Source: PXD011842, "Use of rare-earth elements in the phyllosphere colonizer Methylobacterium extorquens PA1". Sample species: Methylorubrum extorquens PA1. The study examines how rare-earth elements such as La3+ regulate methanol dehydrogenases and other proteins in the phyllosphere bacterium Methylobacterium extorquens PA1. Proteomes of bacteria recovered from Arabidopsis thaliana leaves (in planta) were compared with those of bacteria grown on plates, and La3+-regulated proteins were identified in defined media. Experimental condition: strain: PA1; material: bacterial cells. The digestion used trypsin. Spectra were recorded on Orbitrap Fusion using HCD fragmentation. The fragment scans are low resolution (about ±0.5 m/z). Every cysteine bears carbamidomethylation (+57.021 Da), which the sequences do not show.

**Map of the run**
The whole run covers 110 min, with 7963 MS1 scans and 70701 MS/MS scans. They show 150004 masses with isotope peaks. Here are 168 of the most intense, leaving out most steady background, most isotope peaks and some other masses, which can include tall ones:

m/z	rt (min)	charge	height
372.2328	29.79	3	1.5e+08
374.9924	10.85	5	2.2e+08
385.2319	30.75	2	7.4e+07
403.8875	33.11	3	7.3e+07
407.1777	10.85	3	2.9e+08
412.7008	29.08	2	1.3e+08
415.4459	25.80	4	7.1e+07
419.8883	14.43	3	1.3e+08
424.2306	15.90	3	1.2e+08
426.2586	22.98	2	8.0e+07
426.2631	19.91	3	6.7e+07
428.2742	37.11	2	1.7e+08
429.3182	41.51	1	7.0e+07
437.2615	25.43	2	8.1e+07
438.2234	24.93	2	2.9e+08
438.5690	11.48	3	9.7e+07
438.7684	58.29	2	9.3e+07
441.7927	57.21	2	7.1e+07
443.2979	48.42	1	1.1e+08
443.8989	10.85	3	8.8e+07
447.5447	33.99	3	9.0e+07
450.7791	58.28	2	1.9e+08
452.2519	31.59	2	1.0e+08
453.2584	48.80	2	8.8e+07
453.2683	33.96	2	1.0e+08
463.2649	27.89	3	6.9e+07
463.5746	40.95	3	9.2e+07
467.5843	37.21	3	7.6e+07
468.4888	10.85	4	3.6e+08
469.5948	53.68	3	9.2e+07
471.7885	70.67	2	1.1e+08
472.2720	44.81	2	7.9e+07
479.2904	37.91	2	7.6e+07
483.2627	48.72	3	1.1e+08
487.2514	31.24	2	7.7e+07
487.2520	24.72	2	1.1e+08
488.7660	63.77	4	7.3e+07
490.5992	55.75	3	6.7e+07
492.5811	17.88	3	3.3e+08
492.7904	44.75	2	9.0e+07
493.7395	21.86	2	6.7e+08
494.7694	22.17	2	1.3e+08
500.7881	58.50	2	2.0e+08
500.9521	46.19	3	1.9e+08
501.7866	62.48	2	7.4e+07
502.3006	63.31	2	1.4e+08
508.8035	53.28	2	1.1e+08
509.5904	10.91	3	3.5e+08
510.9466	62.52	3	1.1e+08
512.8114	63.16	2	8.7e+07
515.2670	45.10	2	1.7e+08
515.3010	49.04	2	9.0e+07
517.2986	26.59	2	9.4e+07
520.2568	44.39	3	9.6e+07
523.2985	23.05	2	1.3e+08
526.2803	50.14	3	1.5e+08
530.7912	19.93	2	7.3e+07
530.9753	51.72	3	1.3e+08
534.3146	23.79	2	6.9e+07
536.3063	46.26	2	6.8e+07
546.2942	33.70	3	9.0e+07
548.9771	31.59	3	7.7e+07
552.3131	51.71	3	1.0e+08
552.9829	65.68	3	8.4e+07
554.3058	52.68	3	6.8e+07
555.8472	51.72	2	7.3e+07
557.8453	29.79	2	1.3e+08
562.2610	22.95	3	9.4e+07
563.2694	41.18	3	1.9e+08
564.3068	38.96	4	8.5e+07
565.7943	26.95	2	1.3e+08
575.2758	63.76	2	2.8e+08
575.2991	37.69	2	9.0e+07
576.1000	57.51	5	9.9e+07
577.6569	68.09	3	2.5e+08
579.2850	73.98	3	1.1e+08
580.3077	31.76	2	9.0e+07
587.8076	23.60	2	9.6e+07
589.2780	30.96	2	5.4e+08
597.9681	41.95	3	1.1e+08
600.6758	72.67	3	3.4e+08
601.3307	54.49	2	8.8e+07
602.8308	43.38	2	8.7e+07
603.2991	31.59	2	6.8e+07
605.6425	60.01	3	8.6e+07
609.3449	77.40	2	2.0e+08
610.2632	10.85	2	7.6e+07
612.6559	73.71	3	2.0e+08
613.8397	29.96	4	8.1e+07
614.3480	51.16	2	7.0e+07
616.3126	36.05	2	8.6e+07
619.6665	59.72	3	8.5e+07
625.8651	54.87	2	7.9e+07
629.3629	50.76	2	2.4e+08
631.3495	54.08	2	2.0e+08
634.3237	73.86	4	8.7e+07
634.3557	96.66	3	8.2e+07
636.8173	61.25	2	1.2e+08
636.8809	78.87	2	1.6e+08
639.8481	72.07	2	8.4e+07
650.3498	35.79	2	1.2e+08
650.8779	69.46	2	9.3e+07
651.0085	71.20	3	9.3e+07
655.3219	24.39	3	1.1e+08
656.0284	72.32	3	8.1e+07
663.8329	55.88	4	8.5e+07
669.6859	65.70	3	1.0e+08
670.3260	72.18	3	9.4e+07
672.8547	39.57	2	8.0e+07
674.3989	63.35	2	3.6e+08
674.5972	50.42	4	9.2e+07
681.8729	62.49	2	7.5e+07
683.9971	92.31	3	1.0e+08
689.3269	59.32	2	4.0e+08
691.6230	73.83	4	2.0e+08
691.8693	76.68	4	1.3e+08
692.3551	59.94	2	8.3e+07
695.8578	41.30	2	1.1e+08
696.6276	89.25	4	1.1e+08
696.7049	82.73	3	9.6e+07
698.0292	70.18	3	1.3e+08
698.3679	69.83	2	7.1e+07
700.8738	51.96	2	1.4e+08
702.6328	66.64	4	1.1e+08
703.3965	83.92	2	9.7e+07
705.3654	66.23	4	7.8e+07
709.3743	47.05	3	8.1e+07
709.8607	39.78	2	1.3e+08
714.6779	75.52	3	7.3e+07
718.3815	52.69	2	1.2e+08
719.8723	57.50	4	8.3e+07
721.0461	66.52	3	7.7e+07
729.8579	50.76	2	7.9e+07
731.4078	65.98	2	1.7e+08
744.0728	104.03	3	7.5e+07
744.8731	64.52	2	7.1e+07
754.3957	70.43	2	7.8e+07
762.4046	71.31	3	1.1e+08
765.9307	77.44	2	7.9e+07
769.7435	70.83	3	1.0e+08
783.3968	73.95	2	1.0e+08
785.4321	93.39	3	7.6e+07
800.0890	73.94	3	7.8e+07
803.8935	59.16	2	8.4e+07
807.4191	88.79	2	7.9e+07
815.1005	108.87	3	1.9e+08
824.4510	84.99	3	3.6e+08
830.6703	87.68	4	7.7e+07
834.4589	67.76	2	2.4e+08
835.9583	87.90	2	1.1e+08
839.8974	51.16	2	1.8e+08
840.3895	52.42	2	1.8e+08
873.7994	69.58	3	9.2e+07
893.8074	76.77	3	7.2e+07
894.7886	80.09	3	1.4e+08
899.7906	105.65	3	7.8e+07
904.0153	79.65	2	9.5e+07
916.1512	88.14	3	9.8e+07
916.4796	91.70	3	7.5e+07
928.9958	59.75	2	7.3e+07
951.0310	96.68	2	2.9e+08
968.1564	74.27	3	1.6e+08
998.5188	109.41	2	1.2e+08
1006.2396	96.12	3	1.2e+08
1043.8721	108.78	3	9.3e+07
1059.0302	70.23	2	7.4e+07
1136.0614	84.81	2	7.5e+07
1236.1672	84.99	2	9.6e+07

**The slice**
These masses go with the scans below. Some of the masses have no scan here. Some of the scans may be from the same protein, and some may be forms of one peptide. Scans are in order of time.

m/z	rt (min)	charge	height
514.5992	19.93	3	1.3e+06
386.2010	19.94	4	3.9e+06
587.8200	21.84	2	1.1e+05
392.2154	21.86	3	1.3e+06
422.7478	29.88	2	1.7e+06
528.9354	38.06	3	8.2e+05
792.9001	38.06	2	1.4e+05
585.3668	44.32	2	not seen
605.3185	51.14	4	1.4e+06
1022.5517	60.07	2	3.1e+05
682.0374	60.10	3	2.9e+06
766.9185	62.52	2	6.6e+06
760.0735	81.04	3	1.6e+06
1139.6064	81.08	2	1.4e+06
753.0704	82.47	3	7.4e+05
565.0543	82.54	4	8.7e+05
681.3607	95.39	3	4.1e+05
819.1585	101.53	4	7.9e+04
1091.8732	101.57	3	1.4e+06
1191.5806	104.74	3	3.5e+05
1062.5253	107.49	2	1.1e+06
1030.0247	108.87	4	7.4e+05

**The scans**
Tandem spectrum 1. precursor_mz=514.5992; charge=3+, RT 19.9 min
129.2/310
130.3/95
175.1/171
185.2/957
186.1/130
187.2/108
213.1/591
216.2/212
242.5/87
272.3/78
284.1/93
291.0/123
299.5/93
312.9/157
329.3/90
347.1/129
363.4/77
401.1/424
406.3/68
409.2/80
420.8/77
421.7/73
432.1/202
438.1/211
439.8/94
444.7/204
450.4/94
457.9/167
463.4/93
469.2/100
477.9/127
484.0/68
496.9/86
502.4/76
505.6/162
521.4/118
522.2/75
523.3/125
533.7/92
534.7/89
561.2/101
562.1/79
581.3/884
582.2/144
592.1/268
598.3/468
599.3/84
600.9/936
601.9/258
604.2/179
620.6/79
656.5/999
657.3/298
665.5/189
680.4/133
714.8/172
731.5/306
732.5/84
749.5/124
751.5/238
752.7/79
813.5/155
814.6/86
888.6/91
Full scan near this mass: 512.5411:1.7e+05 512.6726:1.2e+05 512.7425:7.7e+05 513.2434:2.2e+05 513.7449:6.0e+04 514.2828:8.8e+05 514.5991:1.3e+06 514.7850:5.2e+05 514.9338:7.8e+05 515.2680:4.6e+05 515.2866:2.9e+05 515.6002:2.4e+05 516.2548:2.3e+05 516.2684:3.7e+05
Annotated peaks: y1 (175.1), y3 (347.1), y4 (484.0), y5 (581.3), y6 (680.4), y7 (751.5), y8 (888.6), y8++ (444.7), y11++ (600.9), y11+++ (401.1), y12++ (665.5), y13++ (714.8), b2 (213.1), b8++ (432.1), b11++ (598.3), y2-H2O (272.3), y12-H2O++ (656.5), a2 (185.2), y5 isotope (582.2)
Putative IDs:
* LVEPNTHAVPHGDR (secure, 99%)

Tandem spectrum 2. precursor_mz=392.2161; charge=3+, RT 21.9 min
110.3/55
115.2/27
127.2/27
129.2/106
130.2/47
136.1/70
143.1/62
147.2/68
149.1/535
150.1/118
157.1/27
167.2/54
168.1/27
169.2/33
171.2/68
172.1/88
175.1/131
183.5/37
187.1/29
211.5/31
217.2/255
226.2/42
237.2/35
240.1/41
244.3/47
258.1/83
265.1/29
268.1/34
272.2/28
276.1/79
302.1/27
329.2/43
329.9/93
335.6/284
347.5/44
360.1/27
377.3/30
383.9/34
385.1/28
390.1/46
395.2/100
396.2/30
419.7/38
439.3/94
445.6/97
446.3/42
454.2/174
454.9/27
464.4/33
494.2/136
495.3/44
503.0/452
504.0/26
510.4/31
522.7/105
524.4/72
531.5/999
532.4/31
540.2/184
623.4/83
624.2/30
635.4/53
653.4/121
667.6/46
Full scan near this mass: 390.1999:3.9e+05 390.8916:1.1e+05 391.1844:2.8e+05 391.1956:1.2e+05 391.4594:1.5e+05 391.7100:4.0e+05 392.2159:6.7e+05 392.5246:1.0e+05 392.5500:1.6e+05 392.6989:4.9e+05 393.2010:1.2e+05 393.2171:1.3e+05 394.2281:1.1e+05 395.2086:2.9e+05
Annotated peaks: y1 (175.1), y3 (395.2), y5 (623.4), y7++ (454.2), y8++ (503.0), y9++ (531.5), b2 (171.2), y7-H2O++ (445.6), imm Y (136.1), y5 isotope (624.2)
Putative IDs:
* LGPQRVEGYR (secure, 99%)

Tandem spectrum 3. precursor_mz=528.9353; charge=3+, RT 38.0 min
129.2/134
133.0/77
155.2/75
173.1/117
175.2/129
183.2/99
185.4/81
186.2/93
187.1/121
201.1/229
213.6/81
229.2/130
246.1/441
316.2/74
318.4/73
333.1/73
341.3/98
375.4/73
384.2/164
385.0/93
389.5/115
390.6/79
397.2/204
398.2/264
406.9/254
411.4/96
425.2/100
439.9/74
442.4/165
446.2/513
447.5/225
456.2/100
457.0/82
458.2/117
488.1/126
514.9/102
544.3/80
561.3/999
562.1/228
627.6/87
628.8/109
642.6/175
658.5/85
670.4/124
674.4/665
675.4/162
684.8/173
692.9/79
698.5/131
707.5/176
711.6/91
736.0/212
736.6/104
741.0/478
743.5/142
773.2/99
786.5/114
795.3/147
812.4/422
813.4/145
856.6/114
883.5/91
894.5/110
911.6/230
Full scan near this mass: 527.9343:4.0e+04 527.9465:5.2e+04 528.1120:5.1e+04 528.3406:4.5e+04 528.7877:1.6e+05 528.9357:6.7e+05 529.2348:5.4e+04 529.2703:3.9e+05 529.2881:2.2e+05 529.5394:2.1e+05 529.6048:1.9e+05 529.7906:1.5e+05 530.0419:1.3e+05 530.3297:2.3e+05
Annotated peaks: y1 (175.2), y2 (246.1), y3 (375.4), y4 (446.2), y5 (561.3), y6 (674.4), y11++ (627.6), y12++ (707.5), y13++ (736.0), b7 (812.4), b7++ (406.9), b8 (911.6), b8++ (456.2), y2-NH3 (229.2), b2-NH3 (155.2), b12++ or a6 (670.4), b6 or y12-H2O++ (698.5), y5 isotope (562.1), y6 isotope (675.4), b7 isotope (813.4)
Putative IDs:
* NGCRPINVLDAEAR (secure, 99%)

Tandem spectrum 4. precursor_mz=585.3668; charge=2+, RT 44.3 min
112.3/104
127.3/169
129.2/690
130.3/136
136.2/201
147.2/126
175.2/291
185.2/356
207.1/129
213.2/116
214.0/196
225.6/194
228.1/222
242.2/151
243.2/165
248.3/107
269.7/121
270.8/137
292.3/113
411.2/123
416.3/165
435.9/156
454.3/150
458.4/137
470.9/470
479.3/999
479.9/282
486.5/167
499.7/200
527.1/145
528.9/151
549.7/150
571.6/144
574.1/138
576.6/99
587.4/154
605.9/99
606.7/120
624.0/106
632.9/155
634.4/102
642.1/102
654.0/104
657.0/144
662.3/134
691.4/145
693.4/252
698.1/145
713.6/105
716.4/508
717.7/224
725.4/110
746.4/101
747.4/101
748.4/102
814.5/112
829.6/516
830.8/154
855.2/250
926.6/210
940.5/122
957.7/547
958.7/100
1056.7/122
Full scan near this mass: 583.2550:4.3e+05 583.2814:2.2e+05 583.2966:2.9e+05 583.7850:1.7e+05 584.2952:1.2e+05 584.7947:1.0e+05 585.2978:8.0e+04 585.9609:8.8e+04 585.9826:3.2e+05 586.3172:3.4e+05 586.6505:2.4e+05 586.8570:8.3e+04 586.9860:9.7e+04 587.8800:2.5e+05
Annotated peaks: y1 (175.2), y4 (458.4), y5 (587.4), y6 (716.4), y7 (829.6), y8 (957.7), y8++ (479.3), y9 (1056.7), y9++ (528.9), b2 (213.2), b4 (454.3), a2 (185.2), parent-H2O++ (576.6), y7 isotope (830.8), y8 isotope (958.7)
Putative IDs:
* LVKIEEALVR (secure, 99%)

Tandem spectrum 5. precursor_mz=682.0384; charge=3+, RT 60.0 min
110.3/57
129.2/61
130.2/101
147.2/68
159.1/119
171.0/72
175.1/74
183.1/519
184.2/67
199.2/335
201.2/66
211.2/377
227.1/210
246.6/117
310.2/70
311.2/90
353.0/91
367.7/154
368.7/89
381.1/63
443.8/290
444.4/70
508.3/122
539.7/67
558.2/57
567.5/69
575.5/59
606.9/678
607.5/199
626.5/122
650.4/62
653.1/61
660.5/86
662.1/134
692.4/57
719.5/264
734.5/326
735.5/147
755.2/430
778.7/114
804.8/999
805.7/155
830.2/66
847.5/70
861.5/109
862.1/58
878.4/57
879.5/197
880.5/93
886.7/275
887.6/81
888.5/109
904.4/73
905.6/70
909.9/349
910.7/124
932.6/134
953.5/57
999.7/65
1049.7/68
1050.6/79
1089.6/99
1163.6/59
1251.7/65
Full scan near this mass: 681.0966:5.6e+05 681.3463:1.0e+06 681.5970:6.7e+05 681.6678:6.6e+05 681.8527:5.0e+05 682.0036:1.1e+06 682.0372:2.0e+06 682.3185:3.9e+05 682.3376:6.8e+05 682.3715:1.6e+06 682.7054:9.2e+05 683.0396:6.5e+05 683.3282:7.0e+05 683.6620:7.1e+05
Annotated peaks: y1 (147.2), y7 (660.5), y9 (886.7), y9++ (443.8), y12 (1251.7), y12++ (626.5), y13++ (662.1), y14++ (719.5), y15++ (755.2), y16++ (804.8), y18++ (909.9), y18+++ (606.9), b2 (227.1), b6 (607.5), y1-H2O (129.2), y1-NH3 (130.2), y13-H2O++ (653.1), a2 (199.2), y9 isotope (887.6)
Putative IDs:
* LIPIVADAYSDPEKGTGAVK (secure, 99%)

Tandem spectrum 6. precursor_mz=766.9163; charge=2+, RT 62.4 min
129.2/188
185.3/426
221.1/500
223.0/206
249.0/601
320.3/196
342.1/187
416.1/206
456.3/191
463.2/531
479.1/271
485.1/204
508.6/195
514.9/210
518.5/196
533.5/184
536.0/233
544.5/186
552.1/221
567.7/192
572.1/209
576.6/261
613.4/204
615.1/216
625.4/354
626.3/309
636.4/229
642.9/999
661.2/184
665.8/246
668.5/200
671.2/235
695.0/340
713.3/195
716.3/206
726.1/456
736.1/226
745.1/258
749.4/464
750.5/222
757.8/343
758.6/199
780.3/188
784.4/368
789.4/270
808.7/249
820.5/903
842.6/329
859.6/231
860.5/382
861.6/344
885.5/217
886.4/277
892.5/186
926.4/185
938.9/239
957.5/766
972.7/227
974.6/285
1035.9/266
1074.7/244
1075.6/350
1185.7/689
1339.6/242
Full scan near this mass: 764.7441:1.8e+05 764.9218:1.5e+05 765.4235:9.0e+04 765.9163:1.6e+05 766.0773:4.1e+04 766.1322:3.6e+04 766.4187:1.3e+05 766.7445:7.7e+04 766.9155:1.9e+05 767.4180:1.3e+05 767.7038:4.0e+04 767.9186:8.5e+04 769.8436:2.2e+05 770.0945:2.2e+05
Annotated peaks: y6 (749.4), y7 (820.5), y8 (957.5), y9++ (536.0), y10 (1185.7), y11++ (642.9), y12++ (716.3), b2 (249.0), b4 (463.2), b6 (713.3), b7 (784.4), a2 (221.1), a3 or y2-H2O (320.3), parent-H2O++ (757.8), y6 isotope (750.5)
Putative IDs:
* TFVDLHAQGLIYR (secure, 99%)

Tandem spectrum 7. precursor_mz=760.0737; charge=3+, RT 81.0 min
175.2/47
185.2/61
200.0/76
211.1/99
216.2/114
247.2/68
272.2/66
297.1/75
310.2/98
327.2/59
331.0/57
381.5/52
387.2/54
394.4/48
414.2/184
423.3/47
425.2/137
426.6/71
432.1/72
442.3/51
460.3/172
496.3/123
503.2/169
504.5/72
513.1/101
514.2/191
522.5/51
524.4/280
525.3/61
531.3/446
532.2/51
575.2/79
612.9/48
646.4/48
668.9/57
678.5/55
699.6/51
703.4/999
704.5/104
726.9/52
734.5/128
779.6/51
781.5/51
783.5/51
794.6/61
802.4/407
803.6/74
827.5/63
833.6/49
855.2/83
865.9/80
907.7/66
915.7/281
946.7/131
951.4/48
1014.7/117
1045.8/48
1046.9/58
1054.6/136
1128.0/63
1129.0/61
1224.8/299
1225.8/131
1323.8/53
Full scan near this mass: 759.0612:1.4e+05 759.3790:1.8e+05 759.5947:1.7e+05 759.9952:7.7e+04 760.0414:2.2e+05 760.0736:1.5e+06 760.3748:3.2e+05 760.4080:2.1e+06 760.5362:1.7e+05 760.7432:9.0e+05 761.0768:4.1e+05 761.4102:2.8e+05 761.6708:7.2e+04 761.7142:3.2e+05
Annotated peaks: y1 (175.2), y4 (460.3), y6 (646.4), y7 (703.4), y8 (802.4), y10 (1014.7), y12 (1224.8), y12++ (612.9), y13 (1323.8), b4 (432.1), b5 (531.3), b9 (827.5), b11 (1054.6), y4-H2O (442.3), y16-H2O++ (781.5), b4-H2O (414.2), b16-H2O++ (779.6), a5 (503.2), b5 isotope (532.2), y7 isotope (704.5), y12 isotope (1225.8)
Putative IDs:
* SETNVPAGAQVPLVLVGADEGVR (secure, 99%)

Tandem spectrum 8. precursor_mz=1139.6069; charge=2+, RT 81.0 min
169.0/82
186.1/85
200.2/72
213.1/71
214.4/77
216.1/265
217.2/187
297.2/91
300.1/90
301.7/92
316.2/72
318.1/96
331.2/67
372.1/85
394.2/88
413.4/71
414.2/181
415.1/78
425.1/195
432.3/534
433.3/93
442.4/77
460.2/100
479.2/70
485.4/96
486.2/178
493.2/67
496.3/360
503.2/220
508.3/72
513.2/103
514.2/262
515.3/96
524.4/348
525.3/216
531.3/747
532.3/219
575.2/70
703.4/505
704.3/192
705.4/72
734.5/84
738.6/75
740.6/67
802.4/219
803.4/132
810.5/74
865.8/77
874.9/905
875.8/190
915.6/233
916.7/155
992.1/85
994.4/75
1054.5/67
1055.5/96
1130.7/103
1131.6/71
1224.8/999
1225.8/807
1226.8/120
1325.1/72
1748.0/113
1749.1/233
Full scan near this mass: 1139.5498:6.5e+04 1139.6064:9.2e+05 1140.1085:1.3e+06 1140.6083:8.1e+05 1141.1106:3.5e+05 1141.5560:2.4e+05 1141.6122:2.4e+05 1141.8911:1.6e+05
Same neutral mass as scan 7, in a different charge state and at about the same time. Shared peaks include that scan's b4, b5, b11, y4, y7, y8 and y12.
Annotated peaks: y3 (331.2), y4 (460.2), y7 (703.4), y8 (802.4), y9 (915.6), y12 (1224.8), y18 (1748.0), y18++ (874.9), b2 (217.2), b3 (318.1), b4 (432.3), b5 (531.3), b11 (1054.5), y4-H2O (442.4), b2-NH3 (200.2), b3-H2O (300.1), b4-H2O (414.2), b5-H2O (513.2), b5-NH3 (514.2), b8-H2O (738.6), b9-NH3 (810.5), parent-H2O++ (1130.7), b4 isotope (433.3), b5-NH3 isotope (515.3), b5 isotope (532.3), y7 isotope (704.3), y8 isotope (803.4), y9 isotope (916.7), y12 isotope (1225.8)
Putative IDs:
* SETNVPAGAQVPLVLVGADEGVR (secure, 99%)

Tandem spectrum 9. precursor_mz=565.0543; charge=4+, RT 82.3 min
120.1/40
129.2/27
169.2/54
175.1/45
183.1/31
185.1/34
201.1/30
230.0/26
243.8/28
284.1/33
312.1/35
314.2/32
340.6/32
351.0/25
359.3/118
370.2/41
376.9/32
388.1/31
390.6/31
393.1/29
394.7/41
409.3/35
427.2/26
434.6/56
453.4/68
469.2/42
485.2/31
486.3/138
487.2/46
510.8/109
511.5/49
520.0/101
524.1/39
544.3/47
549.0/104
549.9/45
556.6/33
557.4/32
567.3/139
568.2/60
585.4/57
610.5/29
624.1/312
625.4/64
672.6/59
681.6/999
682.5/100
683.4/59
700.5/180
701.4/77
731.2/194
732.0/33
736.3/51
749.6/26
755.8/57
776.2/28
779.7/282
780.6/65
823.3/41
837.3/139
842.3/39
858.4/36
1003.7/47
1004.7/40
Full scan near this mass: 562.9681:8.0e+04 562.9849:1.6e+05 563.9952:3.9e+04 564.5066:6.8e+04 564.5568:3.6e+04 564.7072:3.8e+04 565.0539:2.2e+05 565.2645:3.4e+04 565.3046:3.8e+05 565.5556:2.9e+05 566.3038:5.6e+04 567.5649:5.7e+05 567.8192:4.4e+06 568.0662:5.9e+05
Annotated peaks: y1 (175.1), y3 (359.3), y7 (749.6), y9++ (510.8), y11++ (624.1), y12++ (681.6), y13++ (731.2), y14++ (779.7), y14+++ (520.0), y15++ (837.3), b5 (486.3), b7 (700.5), y10++ or b6-H2O (567.3), imm F (120.1), b5 isotope (487.2), b7 isotope (701.4)
Putative IDs:
* SKGNVVDPVDLIDRFGADALR (secure, 99%)

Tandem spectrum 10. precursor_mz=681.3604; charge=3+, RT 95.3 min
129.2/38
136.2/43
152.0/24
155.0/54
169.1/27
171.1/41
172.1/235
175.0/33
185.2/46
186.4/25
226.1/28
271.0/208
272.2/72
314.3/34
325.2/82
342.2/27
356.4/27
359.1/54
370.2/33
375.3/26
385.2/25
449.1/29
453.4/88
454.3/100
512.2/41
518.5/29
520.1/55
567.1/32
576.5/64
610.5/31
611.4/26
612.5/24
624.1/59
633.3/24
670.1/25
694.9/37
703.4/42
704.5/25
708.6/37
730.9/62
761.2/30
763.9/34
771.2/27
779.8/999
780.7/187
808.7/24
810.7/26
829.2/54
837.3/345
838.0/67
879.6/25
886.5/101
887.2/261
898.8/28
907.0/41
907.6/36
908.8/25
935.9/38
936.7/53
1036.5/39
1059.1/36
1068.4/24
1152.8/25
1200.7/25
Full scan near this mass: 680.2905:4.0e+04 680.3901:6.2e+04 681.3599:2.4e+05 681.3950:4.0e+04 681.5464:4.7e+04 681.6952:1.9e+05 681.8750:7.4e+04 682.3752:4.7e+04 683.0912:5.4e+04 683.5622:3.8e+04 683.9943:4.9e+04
Compared with scan 9, this peptide measures about 215.13 Da lighter. The peaks in common include scan 9's y1, y3, y13++, y14++ and y15++. Shifted by that mass: scan 9's b5 to 271.0 (b3 here).
Annotated peaks: y1 (175.0), y3 (359.1), y8++ (453.4), y13++ (730.9), y14++ (779.8), y15++ (837.3), y16++ (886.5), b2 (172.1), b3 (271.0), b4 (370.2), b2-NH3 (155.0)
Putative IDs:
* GNVVDPVDLIDRFGADALR (secure, 99%)

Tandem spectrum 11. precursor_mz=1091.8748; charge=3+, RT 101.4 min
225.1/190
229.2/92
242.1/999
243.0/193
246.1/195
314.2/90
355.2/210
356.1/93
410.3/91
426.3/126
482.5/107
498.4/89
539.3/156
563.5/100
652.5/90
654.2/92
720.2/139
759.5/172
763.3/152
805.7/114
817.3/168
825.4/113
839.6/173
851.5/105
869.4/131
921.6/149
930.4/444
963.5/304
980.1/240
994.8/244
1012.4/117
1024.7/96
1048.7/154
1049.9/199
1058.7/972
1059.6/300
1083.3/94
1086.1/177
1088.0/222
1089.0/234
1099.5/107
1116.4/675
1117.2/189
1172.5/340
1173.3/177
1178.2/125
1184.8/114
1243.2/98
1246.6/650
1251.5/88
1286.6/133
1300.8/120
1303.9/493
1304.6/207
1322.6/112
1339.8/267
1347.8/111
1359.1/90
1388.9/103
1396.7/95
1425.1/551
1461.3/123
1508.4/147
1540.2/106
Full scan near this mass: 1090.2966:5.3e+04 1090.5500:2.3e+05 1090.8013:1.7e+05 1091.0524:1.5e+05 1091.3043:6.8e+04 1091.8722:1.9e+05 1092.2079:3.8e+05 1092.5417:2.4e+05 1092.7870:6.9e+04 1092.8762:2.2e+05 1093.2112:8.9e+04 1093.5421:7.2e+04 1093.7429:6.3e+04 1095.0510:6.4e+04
Annotated peaks: y2 (246.1), y8 (963.5), y14++ (759.5), y15++ (817.3), y18++ (994.8), y20++ (1058.7), y21++ (1116.4), y22++ (1172.5), y24++ (1303.9), y27++ (1425.1), b2 (242.1), b3 (355.2), b4 (426.3), b13 (1286.6), b24++ (1184.8), b2-NH3 (225.1), b9 or y17++ (930.4), parent-H2O+++ (1086.1)
Putative IDs:
* IQIAGNADFLDGAEPEDAALALDGLDRFEAR (probable, 90%)

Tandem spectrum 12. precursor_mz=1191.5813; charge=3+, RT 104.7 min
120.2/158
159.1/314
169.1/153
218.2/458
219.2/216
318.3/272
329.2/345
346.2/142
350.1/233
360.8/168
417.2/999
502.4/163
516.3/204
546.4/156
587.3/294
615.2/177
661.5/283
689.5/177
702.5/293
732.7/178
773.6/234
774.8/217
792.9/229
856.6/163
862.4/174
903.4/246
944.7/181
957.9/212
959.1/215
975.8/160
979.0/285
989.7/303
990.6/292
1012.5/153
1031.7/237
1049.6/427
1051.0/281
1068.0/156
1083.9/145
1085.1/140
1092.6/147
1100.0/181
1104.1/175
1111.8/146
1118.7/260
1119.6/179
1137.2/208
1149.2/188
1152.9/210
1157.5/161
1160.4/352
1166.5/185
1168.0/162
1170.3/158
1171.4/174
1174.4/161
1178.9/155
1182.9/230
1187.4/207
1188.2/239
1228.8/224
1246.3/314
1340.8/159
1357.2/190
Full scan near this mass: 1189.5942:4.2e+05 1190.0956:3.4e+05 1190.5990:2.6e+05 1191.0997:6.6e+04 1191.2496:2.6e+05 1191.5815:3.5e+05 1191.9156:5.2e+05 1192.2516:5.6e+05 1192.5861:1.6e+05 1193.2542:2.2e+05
Annotated peaks: y2 (218.2), y3 (346.2), y4 (417.2), y5 (516.3), y6 (587.3), y7 (702.5), y8 (773.6), y11 (1118.7), b8 (1049.6), b17++ (1012.5), y3-NH3 (329.2), y10 or y20++ (989.7), imm F (120.2), imm W (159.1), y11 isotope (1119.6)
Putative IDs:
* QLWWGHQIPVWYDAEGGIFVAESEADAVAQAK with an M+1 precursor (probable, 90%)

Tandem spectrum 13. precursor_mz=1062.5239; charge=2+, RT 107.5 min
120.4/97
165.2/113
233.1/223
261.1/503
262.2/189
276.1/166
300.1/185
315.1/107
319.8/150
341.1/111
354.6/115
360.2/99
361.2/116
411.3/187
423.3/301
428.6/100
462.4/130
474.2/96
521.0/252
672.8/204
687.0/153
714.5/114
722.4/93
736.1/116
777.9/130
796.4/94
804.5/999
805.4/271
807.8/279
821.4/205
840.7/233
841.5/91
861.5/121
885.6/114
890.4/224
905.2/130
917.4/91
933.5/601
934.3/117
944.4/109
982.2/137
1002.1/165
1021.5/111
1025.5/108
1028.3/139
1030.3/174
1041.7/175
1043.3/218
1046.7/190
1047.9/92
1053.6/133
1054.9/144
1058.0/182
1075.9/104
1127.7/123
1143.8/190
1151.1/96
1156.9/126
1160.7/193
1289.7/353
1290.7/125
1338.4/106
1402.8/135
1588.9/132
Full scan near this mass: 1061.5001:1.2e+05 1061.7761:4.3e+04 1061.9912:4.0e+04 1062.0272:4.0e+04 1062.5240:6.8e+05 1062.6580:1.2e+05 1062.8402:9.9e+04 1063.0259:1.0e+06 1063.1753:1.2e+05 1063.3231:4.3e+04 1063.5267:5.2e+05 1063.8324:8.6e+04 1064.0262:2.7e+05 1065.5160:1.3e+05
Annotated peaks: y2 (262.2), y3 (361.2), y6 (804.5), y7 (933.5), y8 (1046.7), y9 (1160.7), y10 (1289.7), y11 (1402.8), y12 (1588.9), b2 (261.1), b5 (722.4), parent-H2O++ (1053.6), y6 isotope (805.4), y8 isotope (1047.9), y10 isotope (1290.7)
Putative IDs:
* IFFQWLENIEPWCVSR (secure, 99%)

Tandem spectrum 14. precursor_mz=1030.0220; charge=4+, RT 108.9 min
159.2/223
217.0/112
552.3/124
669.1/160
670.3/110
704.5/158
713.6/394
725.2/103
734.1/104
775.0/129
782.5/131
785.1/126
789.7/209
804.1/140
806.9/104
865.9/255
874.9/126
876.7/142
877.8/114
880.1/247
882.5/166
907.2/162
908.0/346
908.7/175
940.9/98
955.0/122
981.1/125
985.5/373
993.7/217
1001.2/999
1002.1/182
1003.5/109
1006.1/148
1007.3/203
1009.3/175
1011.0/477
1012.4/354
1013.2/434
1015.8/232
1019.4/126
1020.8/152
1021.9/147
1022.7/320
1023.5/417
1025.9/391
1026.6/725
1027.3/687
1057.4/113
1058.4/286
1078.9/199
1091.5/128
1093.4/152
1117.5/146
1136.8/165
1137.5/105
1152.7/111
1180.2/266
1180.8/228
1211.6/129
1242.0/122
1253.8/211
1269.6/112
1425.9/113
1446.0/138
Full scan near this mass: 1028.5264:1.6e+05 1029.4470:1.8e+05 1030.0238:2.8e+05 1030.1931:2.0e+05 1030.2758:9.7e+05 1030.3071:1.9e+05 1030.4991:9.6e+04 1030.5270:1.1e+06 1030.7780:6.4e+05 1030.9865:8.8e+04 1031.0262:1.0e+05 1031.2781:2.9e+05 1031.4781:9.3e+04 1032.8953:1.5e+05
Annotated peaks: y9 (1026.6), y11 (1269.6), y16++ (908.0), y17++ (1001.2), y18++ (1057.4), y19++ (1093.4), y20++ (1136.8), y21++ (1180.2), b8 (882.5), b13++ (713.6), b15++ (880.1), b18-H2O++ (993.7), y22++ or b33+++ (1253.8), parent-H2O++++ (1025.9), imm W (159.2)
Putative IDs:
* EVALTRDPDVLDTWFSSALWPFSTLGWPDKTPELAR (probable, 90%)

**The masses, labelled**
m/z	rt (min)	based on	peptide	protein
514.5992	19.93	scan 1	LVEPNTHAVPHGDR	valS
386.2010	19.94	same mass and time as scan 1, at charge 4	LVEPNTHAVPHGDR	valS
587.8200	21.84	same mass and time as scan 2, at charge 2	LGPQRVEGYR	valS
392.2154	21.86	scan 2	LGPQRVEGYR	valS
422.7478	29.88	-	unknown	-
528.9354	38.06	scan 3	NGCRPINVLDAEAR	valS
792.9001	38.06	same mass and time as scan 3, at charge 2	NGCRPINVLDAEAR	valS
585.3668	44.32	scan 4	LVKIEEALVR	valS
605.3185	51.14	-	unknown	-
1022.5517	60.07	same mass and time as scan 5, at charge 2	LIPIVADAYSDPEKGTGAVK	valS
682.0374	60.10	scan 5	LIPIVADAYSDPEKGTGAVK	valS
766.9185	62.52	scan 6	TFVDLHAQGLIYR	valS
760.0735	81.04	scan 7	SETNVPAGAQVPLVLVGADEGVR	valS
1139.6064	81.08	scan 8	SETNVPAGAQVPLVLVGADEGVR	valS
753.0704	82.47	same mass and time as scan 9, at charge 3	SKGNVVDPVDLIDRFGADALR	valS
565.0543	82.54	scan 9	SKGNVVDPVDLIDRFGADALR	valS
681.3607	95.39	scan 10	GNVVDPVDLIDRFGADALR	valS
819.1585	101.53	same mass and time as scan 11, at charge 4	IQIAGNADFLDGAEPEDAALALDGLDRFEAR	valS
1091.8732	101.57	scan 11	IQIAGNADFLDGAEPEDAALALDGLDRFEAR	valS
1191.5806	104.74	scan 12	QLWWGHQIPVWYDAEGGIFVAESEADAVAQAK with an M+1 precursor	valS
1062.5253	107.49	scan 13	IFFQWLENIEPWCVSR	valS
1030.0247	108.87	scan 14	EVALTRDPDVLDTWFSSALWPFSTLGWPDKTPELAR	valS

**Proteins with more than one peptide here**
- Scans 1, 2, 3, 4, 5, 6, 7, 8, 9, 10, 11, 12, 13 and 14: 13 peptides of Valine--tRNA ligase (valS, A0AAX3WGP4, Methylorubrum extorquens). These scans cover residues 159-171, 260-279, 295-339, 354-367, 410-457, 463-498, 552-572, 587-596, 769-791 and 893-902 of its 906 residues.